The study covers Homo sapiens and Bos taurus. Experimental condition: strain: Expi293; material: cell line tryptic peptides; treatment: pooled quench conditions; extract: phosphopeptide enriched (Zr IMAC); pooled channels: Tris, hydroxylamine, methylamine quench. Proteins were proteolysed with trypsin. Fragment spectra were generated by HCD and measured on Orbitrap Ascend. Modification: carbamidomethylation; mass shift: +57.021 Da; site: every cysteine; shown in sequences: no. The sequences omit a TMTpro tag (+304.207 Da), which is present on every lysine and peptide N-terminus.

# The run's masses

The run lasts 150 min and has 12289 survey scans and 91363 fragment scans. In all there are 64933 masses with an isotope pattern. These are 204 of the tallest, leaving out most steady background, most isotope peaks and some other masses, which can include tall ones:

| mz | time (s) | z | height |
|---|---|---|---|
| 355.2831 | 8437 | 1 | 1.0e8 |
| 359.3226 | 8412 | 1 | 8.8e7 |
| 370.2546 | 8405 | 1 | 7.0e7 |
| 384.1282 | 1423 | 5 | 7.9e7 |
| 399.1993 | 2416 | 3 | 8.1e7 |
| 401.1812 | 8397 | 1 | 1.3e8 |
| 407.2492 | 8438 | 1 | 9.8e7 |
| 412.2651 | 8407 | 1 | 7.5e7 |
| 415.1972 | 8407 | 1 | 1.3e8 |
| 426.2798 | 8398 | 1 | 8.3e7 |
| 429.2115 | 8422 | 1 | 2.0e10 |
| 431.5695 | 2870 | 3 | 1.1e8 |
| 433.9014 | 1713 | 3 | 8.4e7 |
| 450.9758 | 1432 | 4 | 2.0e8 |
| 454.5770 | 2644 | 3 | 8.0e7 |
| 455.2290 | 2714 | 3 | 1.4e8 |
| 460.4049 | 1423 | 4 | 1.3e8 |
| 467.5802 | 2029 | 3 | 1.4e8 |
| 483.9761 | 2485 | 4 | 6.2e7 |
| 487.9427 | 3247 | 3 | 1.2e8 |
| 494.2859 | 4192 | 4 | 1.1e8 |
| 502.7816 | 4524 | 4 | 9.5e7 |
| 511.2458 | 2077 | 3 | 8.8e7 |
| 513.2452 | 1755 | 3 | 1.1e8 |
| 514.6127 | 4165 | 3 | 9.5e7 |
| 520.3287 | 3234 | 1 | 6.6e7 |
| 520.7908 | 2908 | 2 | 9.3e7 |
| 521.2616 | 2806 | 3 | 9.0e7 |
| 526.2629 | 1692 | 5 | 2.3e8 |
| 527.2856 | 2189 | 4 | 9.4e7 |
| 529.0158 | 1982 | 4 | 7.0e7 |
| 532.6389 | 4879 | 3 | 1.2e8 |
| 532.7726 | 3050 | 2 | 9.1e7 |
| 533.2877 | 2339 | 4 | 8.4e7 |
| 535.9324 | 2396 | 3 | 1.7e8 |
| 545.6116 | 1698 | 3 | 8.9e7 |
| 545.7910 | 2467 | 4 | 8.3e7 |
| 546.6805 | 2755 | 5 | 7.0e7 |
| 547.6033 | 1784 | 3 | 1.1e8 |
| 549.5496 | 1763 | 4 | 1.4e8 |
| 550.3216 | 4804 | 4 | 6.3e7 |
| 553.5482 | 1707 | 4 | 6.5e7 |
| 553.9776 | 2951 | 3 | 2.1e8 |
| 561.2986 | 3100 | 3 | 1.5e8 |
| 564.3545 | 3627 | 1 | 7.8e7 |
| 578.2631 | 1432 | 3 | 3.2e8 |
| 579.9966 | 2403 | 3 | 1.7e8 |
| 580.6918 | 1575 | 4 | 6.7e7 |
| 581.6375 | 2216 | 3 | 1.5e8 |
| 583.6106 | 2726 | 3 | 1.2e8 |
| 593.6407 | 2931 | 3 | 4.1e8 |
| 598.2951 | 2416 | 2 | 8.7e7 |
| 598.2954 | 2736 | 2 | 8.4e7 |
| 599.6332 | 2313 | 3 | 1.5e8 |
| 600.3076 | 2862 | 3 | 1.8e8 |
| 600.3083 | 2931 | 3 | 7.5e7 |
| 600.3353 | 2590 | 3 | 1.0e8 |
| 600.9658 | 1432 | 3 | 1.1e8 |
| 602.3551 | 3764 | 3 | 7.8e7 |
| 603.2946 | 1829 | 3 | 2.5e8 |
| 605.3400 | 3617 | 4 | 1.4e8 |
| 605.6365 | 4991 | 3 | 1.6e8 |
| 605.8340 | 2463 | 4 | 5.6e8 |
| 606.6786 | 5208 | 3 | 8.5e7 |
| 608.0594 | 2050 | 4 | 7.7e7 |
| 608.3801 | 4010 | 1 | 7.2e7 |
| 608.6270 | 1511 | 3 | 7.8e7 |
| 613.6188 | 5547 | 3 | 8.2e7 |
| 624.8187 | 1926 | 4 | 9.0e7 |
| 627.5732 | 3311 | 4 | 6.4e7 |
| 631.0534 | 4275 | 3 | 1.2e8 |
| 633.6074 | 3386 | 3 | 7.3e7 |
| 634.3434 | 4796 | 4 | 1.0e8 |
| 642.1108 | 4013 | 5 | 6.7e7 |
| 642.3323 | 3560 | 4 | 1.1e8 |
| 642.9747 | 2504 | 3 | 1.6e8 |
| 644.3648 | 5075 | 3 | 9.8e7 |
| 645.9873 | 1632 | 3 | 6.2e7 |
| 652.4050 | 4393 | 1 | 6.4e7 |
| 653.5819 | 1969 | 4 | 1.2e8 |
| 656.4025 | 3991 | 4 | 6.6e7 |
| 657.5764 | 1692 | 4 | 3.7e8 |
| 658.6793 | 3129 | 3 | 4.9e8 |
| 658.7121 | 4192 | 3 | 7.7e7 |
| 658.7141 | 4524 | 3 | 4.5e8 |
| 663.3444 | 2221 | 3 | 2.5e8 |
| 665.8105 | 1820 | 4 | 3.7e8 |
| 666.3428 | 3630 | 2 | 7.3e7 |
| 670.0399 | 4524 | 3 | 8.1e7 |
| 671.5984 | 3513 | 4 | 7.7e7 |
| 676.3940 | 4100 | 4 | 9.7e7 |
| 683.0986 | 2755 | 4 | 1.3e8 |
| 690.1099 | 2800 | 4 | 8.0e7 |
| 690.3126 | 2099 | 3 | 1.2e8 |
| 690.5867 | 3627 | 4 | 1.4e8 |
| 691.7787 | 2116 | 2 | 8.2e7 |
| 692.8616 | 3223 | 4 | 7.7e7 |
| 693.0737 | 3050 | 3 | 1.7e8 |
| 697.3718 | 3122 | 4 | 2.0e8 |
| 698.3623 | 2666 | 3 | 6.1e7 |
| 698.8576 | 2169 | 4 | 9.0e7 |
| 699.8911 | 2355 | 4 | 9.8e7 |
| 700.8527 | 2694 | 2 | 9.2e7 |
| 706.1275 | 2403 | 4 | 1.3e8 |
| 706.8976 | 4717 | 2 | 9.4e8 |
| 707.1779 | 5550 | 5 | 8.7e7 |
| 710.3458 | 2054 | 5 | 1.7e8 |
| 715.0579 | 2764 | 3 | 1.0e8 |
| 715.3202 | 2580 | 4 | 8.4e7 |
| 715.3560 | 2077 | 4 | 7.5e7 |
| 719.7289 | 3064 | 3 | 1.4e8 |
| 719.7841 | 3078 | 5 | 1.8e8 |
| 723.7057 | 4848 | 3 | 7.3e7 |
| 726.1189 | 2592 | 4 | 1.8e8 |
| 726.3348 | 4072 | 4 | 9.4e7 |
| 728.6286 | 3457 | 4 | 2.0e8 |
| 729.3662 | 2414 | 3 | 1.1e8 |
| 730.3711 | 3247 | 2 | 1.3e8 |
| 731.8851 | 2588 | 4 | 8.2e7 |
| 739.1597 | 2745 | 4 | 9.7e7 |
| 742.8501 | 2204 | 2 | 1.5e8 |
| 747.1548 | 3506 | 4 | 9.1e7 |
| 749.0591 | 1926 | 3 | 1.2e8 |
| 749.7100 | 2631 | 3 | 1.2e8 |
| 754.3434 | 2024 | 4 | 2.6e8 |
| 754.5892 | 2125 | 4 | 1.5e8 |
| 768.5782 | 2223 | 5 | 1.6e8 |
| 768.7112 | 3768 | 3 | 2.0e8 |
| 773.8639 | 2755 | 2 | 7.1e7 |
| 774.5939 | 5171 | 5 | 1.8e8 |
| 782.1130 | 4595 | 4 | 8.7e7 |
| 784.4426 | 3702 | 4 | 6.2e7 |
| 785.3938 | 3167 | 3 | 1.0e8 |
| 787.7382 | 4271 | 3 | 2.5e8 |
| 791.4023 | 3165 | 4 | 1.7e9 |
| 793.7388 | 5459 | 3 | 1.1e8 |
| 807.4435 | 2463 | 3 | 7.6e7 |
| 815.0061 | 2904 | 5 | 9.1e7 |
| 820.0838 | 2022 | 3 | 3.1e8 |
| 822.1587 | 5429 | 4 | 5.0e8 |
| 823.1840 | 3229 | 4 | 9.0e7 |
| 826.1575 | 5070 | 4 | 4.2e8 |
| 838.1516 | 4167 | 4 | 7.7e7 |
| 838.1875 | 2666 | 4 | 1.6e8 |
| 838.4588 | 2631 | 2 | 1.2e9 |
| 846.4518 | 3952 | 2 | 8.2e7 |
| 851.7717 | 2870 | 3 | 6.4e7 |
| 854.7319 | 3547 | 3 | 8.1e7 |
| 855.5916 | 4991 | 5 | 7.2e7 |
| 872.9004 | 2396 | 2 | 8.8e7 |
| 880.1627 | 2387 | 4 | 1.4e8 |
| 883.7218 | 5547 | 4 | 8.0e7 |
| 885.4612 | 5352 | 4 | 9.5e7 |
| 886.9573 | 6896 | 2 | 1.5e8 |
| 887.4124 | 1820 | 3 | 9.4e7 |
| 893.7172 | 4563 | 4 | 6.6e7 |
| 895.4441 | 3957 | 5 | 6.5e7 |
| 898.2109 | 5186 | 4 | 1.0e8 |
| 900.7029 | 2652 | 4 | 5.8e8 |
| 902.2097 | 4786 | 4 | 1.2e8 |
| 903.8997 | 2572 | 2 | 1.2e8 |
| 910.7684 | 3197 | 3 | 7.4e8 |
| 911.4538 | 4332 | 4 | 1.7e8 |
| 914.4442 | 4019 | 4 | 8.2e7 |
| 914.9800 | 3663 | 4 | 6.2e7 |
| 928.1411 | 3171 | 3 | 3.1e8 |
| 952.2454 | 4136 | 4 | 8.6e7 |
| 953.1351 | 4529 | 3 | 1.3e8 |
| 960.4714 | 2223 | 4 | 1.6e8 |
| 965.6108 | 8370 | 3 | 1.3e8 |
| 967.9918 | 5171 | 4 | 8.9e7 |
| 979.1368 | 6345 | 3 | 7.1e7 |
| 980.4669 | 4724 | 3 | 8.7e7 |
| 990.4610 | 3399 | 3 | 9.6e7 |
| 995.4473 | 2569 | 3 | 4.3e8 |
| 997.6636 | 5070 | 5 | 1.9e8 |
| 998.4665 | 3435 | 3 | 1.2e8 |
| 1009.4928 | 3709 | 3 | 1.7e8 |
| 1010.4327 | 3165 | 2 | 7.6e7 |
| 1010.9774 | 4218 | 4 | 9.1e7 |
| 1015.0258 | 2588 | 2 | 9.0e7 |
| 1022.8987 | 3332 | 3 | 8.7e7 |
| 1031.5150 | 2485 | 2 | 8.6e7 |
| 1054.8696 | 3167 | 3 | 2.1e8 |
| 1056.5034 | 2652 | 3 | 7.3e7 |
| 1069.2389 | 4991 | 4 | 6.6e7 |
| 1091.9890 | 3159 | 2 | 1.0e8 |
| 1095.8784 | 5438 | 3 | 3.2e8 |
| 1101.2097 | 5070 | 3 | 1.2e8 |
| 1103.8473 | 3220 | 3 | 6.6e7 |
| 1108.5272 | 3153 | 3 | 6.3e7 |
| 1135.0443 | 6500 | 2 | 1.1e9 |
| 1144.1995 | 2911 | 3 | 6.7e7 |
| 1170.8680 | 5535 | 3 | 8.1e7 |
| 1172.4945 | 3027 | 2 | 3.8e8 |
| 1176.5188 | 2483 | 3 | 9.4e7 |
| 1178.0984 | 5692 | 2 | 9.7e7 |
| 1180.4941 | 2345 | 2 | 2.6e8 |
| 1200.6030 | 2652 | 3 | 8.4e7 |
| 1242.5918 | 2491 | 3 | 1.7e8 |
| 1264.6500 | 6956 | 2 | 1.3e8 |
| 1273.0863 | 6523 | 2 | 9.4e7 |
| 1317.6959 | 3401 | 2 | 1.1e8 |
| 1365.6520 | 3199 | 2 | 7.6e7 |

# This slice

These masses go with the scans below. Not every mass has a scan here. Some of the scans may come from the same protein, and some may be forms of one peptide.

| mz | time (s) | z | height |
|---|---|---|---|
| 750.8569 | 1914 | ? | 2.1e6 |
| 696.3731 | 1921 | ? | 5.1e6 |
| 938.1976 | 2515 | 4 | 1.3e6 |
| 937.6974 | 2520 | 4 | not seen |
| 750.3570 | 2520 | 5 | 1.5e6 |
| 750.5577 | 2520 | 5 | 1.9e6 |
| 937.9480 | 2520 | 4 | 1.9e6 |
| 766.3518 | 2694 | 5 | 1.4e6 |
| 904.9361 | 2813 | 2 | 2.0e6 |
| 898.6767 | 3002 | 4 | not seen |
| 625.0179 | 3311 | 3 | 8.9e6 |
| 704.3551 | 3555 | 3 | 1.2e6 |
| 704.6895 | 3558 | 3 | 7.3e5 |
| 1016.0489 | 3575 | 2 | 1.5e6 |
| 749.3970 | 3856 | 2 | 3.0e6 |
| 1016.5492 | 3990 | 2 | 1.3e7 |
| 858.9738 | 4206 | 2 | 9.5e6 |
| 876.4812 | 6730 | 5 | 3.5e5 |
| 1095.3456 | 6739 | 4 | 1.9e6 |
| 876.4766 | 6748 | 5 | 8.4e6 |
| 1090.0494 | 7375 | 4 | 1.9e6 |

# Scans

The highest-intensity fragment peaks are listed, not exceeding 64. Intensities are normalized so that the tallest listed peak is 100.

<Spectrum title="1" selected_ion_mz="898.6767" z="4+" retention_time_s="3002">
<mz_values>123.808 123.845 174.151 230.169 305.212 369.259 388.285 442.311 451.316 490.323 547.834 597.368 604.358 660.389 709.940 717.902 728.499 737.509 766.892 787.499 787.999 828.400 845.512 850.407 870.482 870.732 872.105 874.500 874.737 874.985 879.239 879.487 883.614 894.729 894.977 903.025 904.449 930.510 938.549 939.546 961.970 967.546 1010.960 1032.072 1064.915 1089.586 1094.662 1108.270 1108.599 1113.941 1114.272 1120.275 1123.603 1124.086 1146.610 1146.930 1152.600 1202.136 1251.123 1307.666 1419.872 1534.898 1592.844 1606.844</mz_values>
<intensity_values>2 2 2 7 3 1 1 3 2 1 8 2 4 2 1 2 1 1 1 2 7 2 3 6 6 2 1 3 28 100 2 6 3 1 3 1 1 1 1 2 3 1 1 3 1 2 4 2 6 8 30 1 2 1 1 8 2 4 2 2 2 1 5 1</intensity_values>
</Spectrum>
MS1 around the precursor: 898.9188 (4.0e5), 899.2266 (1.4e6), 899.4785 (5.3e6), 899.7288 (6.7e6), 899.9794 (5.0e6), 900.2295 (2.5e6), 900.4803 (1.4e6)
What each peak is: {"y1": 451.316, "y5": 930.510, "b3": 604.358, "whole tag": 305.212}
Hits:
- VAEPGAEATSSTGEES(ph)GSEHPPAVPMHNK: 15%
- VAEPGAEATSS(ph)TGEESGSEHPPAVPMHNK: 10%
- VAEPGAEATS(ph)STGEESGSEHPPAVPMHNK: 10%
- VAEPGAEATSSTGEESGS(ph)EHPPAVPMHNK: 10%
- other: 55%
Too few site-determining ions to place the modification firmly.

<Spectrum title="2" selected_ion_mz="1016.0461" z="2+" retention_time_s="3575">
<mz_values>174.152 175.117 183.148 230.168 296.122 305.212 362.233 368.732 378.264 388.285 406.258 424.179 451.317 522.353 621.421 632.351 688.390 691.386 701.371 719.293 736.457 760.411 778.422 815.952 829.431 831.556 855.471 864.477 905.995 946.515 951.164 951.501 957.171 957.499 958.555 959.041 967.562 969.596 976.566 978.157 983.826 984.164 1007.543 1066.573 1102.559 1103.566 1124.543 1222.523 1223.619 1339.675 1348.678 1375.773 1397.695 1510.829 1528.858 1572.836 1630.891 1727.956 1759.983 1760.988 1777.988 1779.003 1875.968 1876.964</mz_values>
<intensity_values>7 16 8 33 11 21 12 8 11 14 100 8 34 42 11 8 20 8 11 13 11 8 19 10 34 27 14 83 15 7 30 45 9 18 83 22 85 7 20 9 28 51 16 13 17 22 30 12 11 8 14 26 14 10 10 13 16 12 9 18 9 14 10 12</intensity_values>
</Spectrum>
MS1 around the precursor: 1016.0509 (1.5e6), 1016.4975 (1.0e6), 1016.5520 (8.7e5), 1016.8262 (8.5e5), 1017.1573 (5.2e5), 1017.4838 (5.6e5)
What each peak is: {"y1": 451.317, "y2": 522.353, "y3": 621.421, "y5": 831.556, "b1": 406.258, "b4": 691.386, "b5": 778.422, "b7": 946.515, "b5-H2O": 760.411, "b9-H3PO4": 1102.559, "a1": 378.264, "precursor-NH3^2": 1007.543, "whole tag": 305.212, "b9-H3PO4 13C": 1103.566}
Hits:
- TPTSSPASS(ph)PLVAK: 80%
- TPTSSPAS(ph)SPLVAK: 15%
Too few site-determining ions to place the modification firmly.

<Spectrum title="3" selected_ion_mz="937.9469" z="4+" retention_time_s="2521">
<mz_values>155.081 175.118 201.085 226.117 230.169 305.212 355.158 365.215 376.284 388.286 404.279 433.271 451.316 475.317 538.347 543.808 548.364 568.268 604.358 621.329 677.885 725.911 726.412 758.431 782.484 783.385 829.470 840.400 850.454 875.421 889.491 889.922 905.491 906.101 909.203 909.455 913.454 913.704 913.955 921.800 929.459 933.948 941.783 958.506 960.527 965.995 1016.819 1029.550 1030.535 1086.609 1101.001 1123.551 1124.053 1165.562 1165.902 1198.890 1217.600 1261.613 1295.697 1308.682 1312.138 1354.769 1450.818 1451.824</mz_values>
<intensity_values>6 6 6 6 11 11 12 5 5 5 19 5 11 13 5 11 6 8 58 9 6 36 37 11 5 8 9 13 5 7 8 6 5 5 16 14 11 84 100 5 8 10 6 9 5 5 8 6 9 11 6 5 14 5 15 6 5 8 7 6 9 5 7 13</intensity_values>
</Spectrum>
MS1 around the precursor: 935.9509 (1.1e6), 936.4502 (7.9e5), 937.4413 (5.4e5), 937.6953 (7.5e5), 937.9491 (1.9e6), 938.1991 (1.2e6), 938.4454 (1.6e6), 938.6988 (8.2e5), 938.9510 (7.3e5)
What each peak is: {"y1": 175.118, "y6": 1086.609, "y6^2": 543.808, "y10": 1450.818, "y10^2": 725.911, "b1": 404.279, "b2": 475.317, "b3": 604.358, "b5": 758.431, "b6": 829.470, "b7": 958.506, "b8": 1029.550, "y12-NH3^2": 850.454, "y15-NH3^2": 965.995, "y18-NH3^2": 1123.551, "a1": 376.284, "int(PGA)": 226.117, "int(AEPG)": 355.158, "int(PPAV)": 365.215, "whole tag": 305.212, "y10^2 13C": 726.412, "y18-NH3^2 13C": 1124.053, "y10 13C": 1451.824}
Hits:
- VAEPGAEATS(ph)STGEESGSEHPPAVPMHNKR isolated at M+1: 20%
- VAEPGAEATSSTGEESGS(ph)EHPPAVPMHNKR isolated at M+1: 20%
- VAEPGAEATSS(ph)TGEESGSEHPPAVPMHNKR isolated at M+1: 20%
- VAEPGAEATSSTGEES(ph)GSEHPPAVPMHNKR isolated at M+1: 15%
- other: 25%
Too few site-determining ions to place the modification firmly.

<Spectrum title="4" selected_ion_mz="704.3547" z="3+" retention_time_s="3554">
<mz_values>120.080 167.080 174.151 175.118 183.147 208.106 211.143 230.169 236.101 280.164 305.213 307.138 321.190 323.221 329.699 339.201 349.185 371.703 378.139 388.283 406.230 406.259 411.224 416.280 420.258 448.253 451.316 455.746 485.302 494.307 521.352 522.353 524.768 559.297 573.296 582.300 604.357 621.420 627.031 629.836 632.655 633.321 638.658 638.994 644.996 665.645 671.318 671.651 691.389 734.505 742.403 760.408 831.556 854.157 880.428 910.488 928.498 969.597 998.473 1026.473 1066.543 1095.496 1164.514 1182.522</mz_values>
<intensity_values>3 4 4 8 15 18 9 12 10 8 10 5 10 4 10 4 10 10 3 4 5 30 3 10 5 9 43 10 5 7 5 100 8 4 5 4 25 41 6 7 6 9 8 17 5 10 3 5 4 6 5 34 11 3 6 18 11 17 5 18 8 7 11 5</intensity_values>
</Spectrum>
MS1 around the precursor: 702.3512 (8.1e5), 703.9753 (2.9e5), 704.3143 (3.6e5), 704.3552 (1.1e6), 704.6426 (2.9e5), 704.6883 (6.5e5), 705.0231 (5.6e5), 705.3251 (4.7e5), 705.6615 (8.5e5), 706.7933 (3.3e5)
What each peak is: {"y1": 451.316, "y2": 522.353, "y3": 621.420, "y4": 734.505, "y5": 831.556, "y5^2": 416.280, "b1": 406.259, "b3": 604.357, "b4": 691.389, "b7": 1026.473, "y7-H3PO4^2": 494.307, "b2-H2O": 485.302, "b5-H3PO4": 760.408, "b7-H3PO4": 928.498, "b8-H2O": 1095.496, "b9-H3PO4": 1182.522, "a7": 998.473, "int(PL-CO)": 183.147, "int(PL)": 211.143, "int(S(ph)PL)": 378.139, "whole tag": 305.213}
Hits:
- TPTSS(ph)PASS(ph)PLVAK: 65%
- TPTSS(ph)PAS(ph)SPLVAK: 30%
Too few site-determining ions to place the modification firmly.

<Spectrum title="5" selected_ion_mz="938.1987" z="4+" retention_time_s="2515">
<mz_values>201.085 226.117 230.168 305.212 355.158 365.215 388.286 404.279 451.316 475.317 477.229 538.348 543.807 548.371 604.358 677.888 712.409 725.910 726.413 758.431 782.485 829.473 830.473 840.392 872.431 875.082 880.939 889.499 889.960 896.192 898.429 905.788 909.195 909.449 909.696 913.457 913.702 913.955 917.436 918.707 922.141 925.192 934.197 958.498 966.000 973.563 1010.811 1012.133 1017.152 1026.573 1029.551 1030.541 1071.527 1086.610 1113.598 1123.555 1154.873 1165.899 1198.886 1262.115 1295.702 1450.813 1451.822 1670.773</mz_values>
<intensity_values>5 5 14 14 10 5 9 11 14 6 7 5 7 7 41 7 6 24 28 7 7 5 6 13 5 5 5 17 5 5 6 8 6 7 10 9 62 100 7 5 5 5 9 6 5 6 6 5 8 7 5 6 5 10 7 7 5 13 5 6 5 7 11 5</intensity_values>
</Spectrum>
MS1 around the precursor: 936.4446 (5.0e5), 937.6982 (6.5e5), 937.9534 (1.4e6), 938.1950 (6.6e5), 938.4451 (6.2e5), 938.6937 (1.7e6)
What each peak is: {"y6": 1086.610, "y6^2": 543.807, "y10": 1450.813, "y10^2": 725.910, "b1": 404.279, "b2": 475.317, "b3": 604.358, "b5": 758.431, "b6": 829.473, "b7": 958.498, "b8": 1029.551, "y15-NH3^2": 966.000, "int(PGA)": 226.117, "int(AEPG)": 355.158, "int(PPAV)": 365.215, "whole tag": 305.212, "y10^2 13C": 726.413, "b6 13C": 830.473, "y10 13C": 1451.822}
Hits:
- VAEPGAEATS(ph)STGEESGSEHPPAVPMHNKR isolated at M+2: 20%
- VAEPGAEATSS(ph)TGEESGSEHPPAVPMHNKR isolated at M+2: 20%
- VAEPGAEATSSTGEESGS(ph)EHPPAVPMHNKR isolated at M+2: 20%
- VAEPGAEATSSTGEES(ph)GSEHPPAVPMHNKR isolated at M+2: 15%
- other: 25%
Too few site-determining ions to place the modification firmly.

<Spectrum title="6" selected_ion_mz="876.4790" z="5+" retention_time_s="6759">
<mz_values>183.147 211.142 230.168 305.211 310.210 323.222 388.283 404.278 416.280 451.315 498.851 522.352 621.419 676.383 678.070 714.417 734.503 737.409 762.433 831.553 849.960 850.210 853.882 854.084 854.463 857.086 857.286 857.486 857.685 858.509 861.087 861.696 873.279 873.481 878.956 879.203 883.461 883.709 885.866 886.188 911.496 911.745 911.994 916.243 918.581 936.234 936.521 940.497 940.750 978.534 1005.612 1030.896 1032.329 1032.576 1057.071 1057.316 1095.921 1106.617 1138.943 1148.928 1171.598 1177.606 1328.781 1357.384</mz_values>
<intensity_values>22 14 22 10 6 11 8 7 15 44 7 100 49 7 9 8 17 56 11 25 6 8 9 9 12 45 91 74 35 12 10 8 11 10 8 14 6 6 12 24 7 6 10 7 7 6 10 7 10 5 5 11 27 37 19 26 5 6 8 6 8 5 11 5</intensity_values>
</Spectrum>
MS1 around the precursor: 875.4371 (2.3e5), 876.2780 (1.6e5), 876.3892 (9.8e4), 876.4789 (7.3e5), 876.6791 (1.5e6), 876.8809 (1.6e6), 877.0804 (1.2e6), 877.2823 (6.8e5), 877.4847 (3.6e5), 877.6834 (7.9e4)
What each peak is: {"y1": 451.315, "y2": 522.352, "y3": 621.419, "y4": 734.503, "y5": 831.553, "y5^2": 416.280, "y6": 918.581, "y7": 1005.612, "b1": 404.278, "b4": 737.409, "b8^2": 762.433, "b13^3": 676.383, "int(PLV)": 310.210, "whole tag": 305.211}
Hits:
- VAFDPEQKPLHGVLKT(ph)PTSS(ph)PASSPLVAK: 35%
- VAFDPEQKPLHGVLKTPTS(ph)S(ph)PASSPLVAK: 25%
- VAFDPEQKPLHGVLKT(ph)PTS(ph)SPASSPLVAK: 10%
- VAFDPEQKPLHGVLKTPT(ph)SS(ph)PASSPLVAK: 10%
- other: 20%
Too few site-determining ions to place the modification firmly.

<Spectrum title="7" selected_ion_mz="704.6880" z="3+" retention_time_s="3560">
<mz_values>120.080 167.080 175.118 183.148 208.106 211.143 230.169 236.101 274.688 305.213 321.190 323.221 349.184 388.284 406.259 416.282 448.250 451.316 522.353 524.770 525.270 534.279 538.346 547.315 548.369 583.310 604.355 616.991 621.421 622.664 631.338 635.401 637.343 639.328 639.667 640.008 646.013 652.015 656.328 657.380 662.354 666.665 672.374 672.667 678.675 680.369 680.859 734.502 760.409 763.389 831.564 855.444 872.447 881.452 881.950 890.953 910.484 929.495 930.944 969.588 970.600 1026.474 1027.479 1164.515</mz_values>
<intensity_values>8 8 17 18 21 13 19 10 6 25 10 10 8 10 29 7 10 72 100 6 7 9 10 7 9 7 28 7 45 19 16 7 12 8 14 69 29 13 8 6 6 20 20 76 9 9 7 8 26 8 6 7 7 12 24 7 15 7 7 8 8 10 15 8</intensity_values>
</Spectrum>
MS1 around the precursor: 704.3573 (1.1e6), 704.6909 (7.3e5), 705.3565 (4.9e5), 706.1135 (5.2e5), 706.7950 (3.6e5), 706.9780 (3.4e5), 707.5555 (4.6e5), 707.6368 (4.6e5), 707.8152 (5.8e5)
What each peak is: {"y1": 451.316, "y2": 522.353, "y3": 621.421, "y4": 734.502, "y5^2": 416.282, "b1": 406.259, "b3": 604.355, "b7": 1026.474, "b5-H3PO4": 760.409, "whole tag": 305.213, "b7 13C": 1027.479}
Hits:
- TPTSS(ph)PASS(ph)PLVAK isolated at M+1: 60%
- TPTSS(ph)PAS(ph)SPLVAK isolated at M+1: 15%
- TPTS(ph)SPASS(ph)PLVAK isolated at M+1: 15%
Too few site-determining ions to place the modification firmly.

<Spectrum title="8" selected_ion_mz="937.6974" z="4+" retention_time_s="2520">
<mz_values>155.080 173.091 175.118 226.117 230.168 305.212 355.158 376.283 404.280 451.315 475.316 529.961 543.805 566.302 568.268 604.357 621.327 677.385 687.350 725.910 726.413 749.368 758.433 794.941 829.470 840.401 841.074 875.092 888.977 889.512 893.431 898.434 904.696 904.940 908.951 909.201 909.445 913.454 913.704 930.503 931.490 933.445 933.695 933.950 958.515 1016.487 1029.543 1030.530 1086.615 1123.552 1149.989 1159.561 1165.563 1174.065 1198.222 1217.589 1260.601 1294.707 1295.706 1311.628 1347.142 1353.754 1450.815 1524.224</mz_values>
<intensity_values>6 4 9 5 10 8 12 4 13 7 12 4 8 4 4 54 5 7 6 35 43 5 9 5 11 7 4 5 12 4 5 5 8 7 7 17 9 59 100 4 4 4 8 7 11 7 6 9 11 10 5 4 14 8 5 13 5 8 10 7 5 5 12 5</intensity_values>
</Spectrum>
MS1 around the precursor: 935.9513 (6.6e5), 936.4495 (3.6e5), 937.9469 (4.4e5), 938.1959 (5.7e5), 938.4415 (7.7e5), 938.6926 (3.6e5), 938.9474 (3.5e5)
What each peak is: {"y1": 175.118, "y6": 1086.615, "y6^2": 543.805, "y9": 1353.754, "y9^2": 677.385, "y10": 1450.815, "y10^2": 725.910, "y11^3": 529.961, "b1": 404.280, "b2": 475.316, "b3": 604.357, "b5": 758.433, "b6": 829.470, "b7": 958.515, "b8": 1029.543, "y13-NH3^2": 933.950, "y21-H3PO4^2": 1260.601, "a1": 376.283, "precursor-NH3^4": 933.445, "int(PGA)": 226.117, "int(AEPG)": 355.158, "whole tag": 305.212, "y10^2 13C": 726.413, "precursor-NH3^4 13C": 933.695}
Hits:
- VAEPGAEATSSTGEESGS(ph)EHPPAVPMHNKR: 20%
- VAEPGAEATS(ph)STGEESGSEHPPAVPMHNKR: 20%
- VAEPGAEATSS(ph)TGEESGSEHPPAVPMHNKR: 20%
- VAEPGAEATSSTGEES(ph)GSEHPPAVPMHNKR: 20%
- other: 20%
Too few site-determining ions to place the modification firmly.

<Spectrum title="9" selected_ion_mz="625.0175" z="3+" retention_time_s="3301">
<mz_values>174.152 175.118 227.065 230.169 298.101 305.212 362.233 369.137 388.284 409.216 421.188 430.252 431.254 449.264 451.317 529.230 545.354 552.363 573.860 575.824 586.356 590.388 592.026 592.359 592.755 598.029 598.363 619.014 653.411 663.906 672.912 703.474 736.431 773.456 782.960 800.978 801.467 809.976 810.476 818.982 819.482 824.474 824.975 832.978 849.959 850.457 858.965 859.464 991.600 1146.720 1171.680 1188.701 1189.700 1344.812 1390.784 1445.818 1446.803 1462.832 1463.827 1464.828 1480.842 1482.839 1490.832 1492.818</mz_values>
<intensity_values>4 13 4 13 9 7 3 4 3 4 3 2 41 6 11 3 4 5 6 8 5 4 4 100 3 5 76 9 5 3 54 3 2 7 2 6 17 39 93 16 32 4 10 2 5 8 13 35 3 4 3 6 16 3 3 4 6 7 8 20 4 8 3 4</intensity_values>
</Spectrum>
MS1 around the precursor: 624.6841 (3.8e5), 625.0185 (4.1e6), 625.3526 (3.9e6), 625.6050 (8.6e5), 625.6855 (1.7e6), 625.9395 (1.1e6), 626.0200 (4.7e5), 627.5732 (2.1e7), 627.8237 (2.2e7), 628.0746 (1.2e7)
What each peak is: {"y1": 175.118, "y7^2": 545.354, "y8": 1146.720, "y8^2": 573.860, "y10": 1344.812, "y10^2": 672.912, "b1": 362.233, "b2": 529.230, "b11^2": 849.959, "y2-NH3": 590.388, "y3-NH3": 703.474, "y10-H2O^2": 663.906, "b2-H3PO4": 431.254, "b11-H3PO4^2": 800.978, "precursor-H3PO4^3": 592.359, "precursor-H2O^3": 619.014, "whole tag": 305.212, "b11^2 13C": 850.457}
Hits:
- GS(ph)PTGGAQLLKR: 90%

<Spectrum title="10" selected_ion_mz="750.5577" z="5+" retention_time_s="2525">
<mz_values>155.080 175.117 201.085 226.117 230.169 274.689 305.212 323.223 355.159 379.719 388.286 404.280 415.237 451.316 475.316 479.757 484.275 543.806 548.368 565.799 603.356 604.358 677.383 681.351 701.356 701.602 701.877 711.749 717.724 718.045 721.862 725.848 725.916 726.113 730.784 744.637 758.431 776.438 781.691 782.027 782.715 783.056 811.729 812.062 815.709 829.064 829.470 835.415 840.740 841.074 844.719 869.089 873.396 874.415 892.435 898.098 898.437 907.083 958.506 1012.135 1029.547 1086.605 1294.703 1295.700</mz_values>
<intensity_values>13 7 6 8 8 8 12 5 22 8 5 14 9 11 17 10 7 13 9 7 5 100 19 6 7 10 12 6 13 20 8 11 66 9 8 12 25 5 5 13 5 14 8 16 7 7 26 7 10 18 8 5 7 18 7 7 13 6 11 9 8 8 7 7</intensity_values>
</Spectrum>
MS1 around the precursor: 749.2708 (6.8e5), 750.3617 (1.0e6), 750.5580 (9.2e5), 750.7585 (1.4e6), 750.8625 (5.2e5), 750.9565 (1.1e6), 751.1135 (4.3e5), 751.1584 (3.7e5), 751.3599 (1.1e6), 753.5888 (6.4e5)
What each peak is: {"y1": 175.117, "y6": 1086.605, "y6^2": 543.806, "y9^2": 677.383, "y10^2": 725.916, "y10^3": 484.275, "y21^3": 873.396, "y22^3": 907.083, "b1": 404.280, "b2": 475.316, "b3": 604.358, "b5": 758.431, "b6": 829.470, "b7": 958.506, "b8": 1029.547, "int(PG)": 155.080, "int(AE)": 201.085, "int(PGA)": 226.117, "int(AEPG)": 355.159, "whole tag": 305.212}
Hits:
- VAEPGAEATSS(ph)TGEESGSEHPPAVPMHNKR isolated at M+1: 20%
- VAEPGAEATSSTGEESGS(ph)EHPPAVPMHNKR isolated at M+1: 20%
- VAEPGAEATS(ph)STGEESGSEHPPAVPMHNKR isolated at M+1: 20%
- VAEPGAEATSSTGEES(ph)GSEHPPAVPMHNKR isolated at M+1: 20%
- other: 20%
Too few site-determining ions to place the modification firmly.

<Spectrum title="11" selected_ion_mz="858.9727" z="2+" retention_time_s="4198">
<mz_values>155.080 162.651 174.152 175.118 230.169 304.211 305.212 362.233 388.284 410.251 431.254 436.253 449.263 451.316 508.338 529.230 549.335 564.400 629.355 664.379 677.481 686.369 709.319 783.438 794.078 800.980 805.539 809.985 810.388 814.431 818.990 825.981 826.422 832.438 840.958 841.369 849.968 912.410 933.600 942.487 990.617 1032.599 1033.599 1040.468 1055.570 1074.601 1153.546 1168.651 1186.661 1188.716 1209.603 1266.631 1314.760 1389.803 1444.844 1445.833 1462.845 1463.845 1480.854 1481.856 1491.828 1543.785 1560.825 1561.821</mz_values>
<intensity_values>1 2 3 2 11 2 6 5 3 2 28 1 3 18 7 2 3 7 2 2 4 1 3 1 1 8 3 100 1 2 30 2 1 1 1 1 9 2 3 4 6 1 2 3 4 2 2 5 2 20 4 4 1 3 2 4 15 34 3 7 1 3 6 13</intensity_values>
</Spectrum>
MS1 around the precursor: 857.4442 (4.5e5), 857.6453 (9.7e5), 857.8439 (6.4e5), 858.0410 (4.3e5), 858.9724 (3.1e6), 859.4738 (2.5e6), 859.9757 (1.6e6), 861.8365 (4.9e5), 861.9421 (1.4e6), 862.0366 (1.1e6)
Compared with scan 9, the neutral mass is about 156.10 Da lighter. Recurring here: scan 9's b1 and b2. Shifted by that mass: scan 9's y8 to 990.617 (y7 here), y10 to 1188.716 (y9 here).
What each peak is: {"y1": 451.316, "y2": 564.400, "y3": 677.481, "y4": 805.539, "y6": 933.600, "y7": 990.617, "y9": 1188.716, "b1": 362.233, "b2": 529.230, "b6": 841.369, "b7": 912.410, "b8": 1040.468, "b9": 1153.546, "b10": 1266.631, "b2-H3PO4": 431.254, "b4-H3PO4": 629.355, "b4-H2O": 709.319, "b5-H3PO4": 686.369, "b7-H3PO4": 814.431, "b8-H3PO4": 942.487, "b9-H3PO4": 1055.570, "b10-H3PO4": 1168.651, "precursor-H3PO4^2": 809.985, "precursor-H2O^2": 849.968, "whole tag": 305.212}
Hits:
- GS(ph)PTGGAQLLK: 99%

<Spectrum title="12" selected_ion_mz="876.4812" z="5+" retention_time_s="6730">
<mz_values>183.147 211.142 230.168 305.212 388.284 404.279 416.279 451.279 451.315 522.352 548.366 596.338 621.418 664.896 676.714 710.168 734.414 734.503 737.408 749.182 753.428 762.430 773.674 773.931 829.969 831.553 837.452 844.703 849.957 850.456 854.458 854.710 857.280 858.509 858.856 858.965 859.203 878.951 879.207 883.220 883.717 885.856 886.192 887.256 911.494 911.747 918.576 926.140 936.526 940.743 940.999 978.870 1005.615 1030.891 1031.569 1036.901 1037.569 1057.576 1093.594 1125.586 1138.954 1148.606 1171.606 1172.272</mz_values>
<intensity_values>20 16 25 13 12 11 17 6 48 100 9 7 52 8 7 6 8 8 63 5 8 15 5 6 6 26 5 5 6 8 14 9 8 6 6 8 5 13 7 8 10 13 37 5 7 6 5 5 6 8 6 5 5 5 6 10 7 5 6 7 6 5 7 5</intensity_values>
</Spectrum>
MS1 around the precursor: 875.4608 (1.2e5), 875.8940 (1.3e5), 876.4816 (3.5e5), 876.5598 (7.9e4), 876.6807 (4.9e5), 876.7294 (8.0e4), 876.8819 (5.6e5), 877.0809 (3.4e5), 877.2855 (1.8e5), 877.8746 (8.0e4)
What each peak is: {"y1": 451.315, "y2": 522.352, "y3": 621.418, "y4": 734.503, "y5": 831.553, "y5^2": 416.279, "y6": 918.576, "y7": 1005.615, "b1": 404.279, "b4": 737.408, "b8^2": 762.430, "y6-NH3^2": 451.279, "b8-H2O^2": 753.428, "int(PL-CO)": 183.147, "int(PL)": 211.142, "whole tag": 305.212}
Hits:
- VAFDPEQKPLHGVLKT(ph)PTSS(ph)PASSPLVAK: 35%
- VAFDPEQKPLHGVLKTPTS(ph)S(ph)PASSPLVAK: 25%
- VAFDPEQKPLHGVLKT(ph)PTS(ph)SPASSPLVAK: 10%
- VAFDPEQKPLHGVLKTPT(ph)SS(ph)PASSPLVAK: 10%
- other: 20%
Too few site-determining ions to place the modification firmly.

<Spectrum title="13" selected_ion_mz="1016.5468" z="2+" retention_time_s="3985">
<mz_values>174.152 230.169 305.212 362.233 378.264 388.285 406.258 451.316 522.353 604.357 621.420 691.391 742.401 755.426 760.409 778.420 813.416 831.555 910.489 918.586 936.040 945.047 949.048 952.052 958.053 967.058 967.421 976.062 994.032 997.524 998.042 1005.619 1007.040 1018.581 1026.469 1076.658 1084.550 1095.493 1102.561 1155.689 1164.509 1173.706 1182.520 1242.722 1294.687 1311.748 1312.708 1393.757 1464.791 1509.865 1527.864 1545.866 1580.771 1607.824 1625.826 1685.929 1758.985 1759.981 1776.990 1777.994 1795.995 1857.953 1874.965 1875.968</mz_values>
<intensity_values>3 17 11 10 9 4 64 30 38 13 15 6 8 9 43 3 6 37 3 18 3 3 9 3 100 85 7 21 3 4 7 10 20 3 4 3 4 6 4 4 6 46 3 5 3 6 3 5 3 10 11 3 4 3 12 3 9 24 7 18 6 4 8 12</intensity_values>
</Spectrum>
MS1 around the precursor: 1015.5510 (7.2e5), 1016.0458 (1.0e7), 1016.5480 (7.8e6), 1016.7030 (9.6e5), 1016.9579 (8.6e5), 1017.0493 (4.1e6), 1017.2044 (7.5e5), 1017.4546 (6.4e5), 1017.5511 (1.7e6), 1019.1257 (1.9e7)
What each peak is: {"y1": 451.316, "y2": 522.353, "y3": 621.420, "y5": 831.555, "y6": 918.586, "y7": 1005.619, "y8": 1076.658, "y9": 1173.706, "y13": 1625.826, "y13^2": 813.416, "b1": 406.258, "b3": 604.357, "b4": 691.391, "b7": 1026.469, "b13": 1580.771, "y9-H2O": 1155.689, "y10-H3PO4": 1242.722, "y13-H3PO4": 1527.864, "y13-H2O": 1607.824, "b5-H3PO4": 760.409, "b8-H2O": 1095.493, "b9-H3PO4": 1102.561, "b9-H2O": 1182.520, "a1": 378.264, "precursor-H3PO4^2": 967.058, "precursor-H2O^2": 1007.040, "whole tag": 305.212}
Hits:
- TPTSS(ph)PASSPLVAK isolated at M+1: 99%

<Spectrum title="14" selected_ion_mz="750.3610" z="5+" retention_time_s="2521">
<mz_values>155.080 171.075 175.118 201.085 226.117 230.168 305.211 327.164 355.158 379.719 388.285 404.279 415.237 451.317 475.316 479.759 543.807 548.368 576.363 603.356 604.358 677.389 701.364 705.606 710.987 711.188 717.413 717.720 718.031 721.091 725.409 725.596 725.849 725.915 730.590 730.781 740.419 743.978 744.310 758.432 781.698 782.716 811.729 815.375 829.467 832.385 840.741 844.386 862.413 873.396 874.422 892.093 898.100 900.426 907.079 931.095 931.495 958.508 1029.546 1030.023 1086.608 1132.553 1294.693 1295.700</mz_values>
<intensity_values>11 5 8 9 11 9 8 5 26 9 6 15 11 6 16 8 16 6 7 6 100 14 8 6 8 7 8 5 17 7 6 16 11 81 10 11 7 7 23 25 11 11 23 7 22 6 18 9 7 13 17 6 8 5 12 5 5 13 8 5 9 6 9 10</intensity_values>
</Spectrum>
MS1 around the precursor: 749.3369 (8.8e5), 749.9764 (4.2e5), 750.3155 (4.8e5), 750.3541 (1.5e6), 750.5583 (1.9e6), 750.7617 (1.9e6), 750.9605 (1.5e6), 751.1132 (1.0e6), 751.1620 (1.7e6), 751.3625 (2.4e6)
What each peak is: {"y1": 175.118, "y6": 1086.608, "y6^2": 543.807, "y9^2": 677.389, "y10^2": 725.915, "y18^3": 781.698, "y19^3": 815.375, "y20^3": 844.386, "y21^3": 873.396, "y22^3": 907.079, "b1": 404.279, "b2": 475.316, "b3": 604.358, "b5": 758.432, "b6": 829.467, "b7": 958.508, "b8": 1029.546, "y16-H3PO4^2": 1030.023, "b5-H2O": 740.419, "a3": 576.363, "int(PG)": 155.080, "int(AE)": 201.085, "int(PGA)": 226.117, "int(AEPG)": 355.158, "whole tag": 305.211}
Hits:
- VAEPGAEATSSTGEESGS(ph)EHPPAVPMHNKR: 35%
- VAEPGAEATSSTGEES(ph)GSEHPPAVPMHNKR: 35%
- VAEPGAEATS(ph)STGEESGSEHPPAVPMHNKR: 10%
- VAEPGAEATSS(ph)TGEESGSEHPPAVPMHNKR: 10%
Too few site-determining ions to place the modification firmly.

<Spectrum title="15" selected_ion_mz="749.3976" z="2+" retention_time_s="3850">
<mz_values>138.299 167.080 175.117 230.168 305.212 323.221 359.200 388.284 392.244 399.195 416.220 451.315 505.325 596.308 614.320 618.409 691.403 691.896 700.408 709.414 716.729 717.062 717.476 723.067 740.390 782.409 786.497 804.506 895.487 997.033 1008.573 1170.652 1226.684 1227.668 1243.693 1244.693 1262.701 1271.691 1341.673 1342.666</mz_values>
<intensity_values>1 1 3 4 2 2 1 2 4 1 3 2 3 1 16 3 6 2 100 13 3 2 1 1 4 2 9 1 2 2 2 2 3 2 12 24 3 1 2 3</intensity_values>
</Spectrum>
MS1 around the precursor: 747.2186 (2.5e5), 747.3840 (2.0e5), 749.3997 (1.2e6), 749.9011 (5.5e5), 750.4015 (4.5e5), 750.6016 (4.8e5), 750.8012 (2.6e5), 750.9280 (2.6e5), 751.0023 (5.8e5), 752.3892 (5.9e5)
What each peak is: {"y1": 175.117, "y3": 359.200, "y4": 416.220, "y6": 614.320, "b1": 392.244, "b2": 505.325, "b3": 618.409, "b4": 717.476, "y4-NH3": 399.195, "y6-H2O": 596.308, "y8-H3PO4": 782.409, "y9-H3PO4": 895.487, "y10-H3PO4": 1008.573, "b5-H3PO4": 786.497, "precursor-H3PO4^2": 700.408, "precursor-H2O^2": 740.390, "whole tag": 305.212}
Hits:
- SILVS(ph)PTGPSR: 98%

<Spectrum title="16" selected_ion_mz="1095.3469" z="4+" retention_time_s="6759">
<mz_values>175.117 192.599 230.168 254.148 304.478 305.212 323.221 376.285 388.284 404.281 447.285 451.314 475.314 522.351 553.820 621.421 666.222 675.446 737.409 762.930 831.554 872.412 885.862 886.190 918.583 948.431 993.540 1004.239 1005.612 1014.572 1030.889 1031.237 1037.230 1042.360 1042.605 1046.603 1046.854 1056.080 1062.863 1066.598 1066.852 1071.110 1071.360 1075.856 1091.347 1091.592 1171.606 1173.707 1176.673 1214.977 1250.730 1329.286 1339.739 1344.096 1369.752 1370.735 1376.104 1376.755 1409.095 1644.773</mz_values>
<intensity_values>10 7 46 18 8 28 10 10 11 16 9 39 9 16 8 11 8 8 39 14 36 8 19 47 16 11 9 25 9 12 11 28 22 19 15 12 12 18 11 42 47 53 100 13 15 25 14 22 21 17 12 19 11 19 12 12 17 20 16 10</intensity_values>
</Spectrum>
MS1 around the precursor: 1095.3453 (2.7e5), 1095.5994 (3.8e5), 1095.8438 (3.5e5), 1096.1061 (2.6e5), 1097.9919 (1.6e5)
What each peak is: {"y1": 451.314, "y2": 522.351, "y3": 621.421, "y5": 831.554, "y6": 918.583, "y7": 1005.612, "y9": 1173.707, "b1": 404.281, "b2": 475.314, "b4": 737.409, "y20-H2O^2": 1370.735, "a1": 376.285, "whole tag": 305.212}
Hits:
- VAFDPEQKPLHGVLKT(ph)PTSS(ph)PASSPLVAK: 35%
- VAFDPEQKPLHGVLKTPTS(ph)S(ph)PASSPLVAK: 25%
- VAFDPEQKPLHGVLKTPT(ph)SS(ph)PASSPLVAK: 10%
- VAFDPEQKPLHGVLKT(ph)PTS(ph)SPASSPLVAK: 10%
- other: 20%
Too few site-determining ions to place the modification firmly.

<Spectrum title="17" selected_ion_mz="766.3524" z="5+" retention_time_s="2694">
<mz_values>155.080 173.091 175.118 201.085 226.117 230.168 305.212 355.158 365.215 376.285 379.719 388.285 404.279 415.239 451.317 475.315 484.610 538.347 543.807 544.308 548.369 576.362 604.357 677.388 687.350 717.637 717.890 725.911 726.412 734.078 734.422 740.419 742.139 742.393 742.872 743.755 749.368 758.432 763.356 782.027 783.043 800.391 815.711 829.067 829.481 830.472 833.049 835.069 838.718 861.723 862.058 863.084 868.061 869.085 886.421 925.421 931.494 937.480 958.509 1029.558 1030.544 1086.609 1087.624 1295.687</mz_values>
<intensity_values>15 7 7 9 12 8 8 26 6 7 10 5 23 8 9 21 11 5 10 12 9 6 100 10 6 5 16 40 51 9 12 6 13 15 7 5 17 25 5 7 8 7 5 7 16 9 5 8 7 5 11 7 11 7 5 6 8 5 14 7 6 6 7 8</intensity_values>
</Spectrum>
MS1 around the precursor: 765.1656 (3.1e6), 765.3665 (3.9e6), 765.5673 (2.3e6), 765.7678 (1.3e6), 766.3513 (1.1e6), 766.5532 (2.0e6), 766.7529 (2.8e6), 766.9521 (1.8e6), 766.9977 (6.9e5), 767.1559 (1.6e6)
What each peak is: {"y1": 175.118, "y6": 1086.609, "y6^2": 543.807, "y9^2": 677.388, "y10^2": 725.911, "b1": 404.279, "b2": 475.315, "b3": 604.357, "b5": 758.432, "b7": 958.509, "b5-H2O": 740.419, "a1": 376.285, "a3": 576.362, "int(PGA)": 226.117, "int(AEPG)": 355.158, "int(PPAV)": 365.215, "whole tag": 305.212, "y6^2 13C": 544.308, "y10^2 13C": 726.412}
Hits:
- VAEPGAEATS(ph)S(ph)TGEESGSEHPPAVPMHNKR: 10%
- VAEPGAEATS(ph)STGEESGS(ph)EHPPAVPMHNKR: 10%
- VAEPGAEATS(ph)STGEES(ph)GSEHPPAVPMHNKR: 10%
- VAEPGAEATSSTGEES(ph)GS(ph)EHPPAVPMHNKR: 10%
- other: 60%
Too few site-determining ions to place the modification firmly.

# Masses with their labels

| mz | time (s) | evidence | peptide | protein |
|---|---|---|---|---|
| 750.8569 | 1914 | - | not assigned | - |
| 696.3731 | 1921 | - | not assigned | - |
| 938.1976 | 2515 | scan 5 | VAEPGAEATS(ph)STGEESGSEHPPAVPMHNKR isolated at M+2 (only a guess) | RRP1B, if the peptide is right |
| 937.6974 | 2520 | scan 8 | VAEPGAEATSSTGEESGS(ph)EHPPAVPMHNKR (only a guess) | RRP1B, if the peptide is right |
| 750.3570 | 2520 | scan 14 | VAEPGAEATSSTGEESGS(ph)EHPPAVPMHNKR (site uncertain) | RRP1B |
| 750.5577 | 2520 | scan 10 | VAEPGAEATSS(ph)TGEESGSEHPPAVPMHNKR isolated at M+1 (only a guess) | RRP1B, if the peptide is right |
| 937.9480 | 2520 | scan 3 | VAEPGAEATS(ph)STGEESGSEHPPAVPMHNKR isolated at M+1 (only a guess) | RRP1B, if the peptide is right |
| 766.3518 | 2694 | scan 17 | VAEPGAEATS(ph)S(ph)TGEESGSEHPPAVPMHNKR (only a guess) | RRP1B, if the peptide is right |
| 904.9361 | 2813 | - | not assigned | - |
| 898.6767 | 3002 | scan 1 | VAEPGAEATSSTGEES(ph)GSEHPPAVPMHNK (only a guess) | RRP1B, if the peptide is right |
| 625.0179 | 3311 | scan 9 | GS(ph)PTGGAQLLKR | RRP1B |
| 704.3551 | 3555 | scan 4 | TPTSS(ph)PASS(ph)PLVAK (site uncertain) | RRP1B |
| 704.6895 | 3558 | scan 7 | TPTSS(ph)PASS(ph)PLVAK isolated at M+1 (site uncertain) | RRP1B |
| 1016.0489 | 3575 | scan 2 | TPTSSPASS(ph)PLVAK (site uncertain) | RRP1B |
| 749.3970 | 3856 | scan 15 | SILVS(ph)PTGPSR | RRP1B |
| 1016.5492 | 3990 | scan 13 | TPTSS(ph)PASSPLVAK isolated at M+1 | RRP1B |
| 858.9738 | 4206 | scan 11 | GS(ph)PTGGAQLLK | RRP1B |
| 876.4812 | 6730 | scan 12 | VAFDPEQKPLHGVLKT(ph)PTSS(ph)PASSPLVAK (only a guess) | RRP1B, if the peptide is right |
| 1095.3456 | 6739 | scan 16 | VAFDPEQKPLHGVLKT(ph)PTSS(ph)PASSPLVAK (site uncertain) | RRP1B |
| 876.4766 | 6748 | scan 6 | VAFDPEQKPLHGVLKT(ph)PTSS(ph)PASSPLVAK (only a guess) | RRP1B, if the peptide is right |
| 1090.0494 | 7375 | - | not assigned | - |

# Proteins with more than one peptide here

- Scans 2, 4, 7, 9, 11, 13, 14, 15 and 16: 6 peptides of Ribosomal RNA processing protein 1 homolog B (RRP1B, Q14684). These scans cover residues 443-472, 512-523 and 702-741 of its 758 residues. Scans 1, 3, 5, 6, 8, 10, 12 and 17 may belong here too.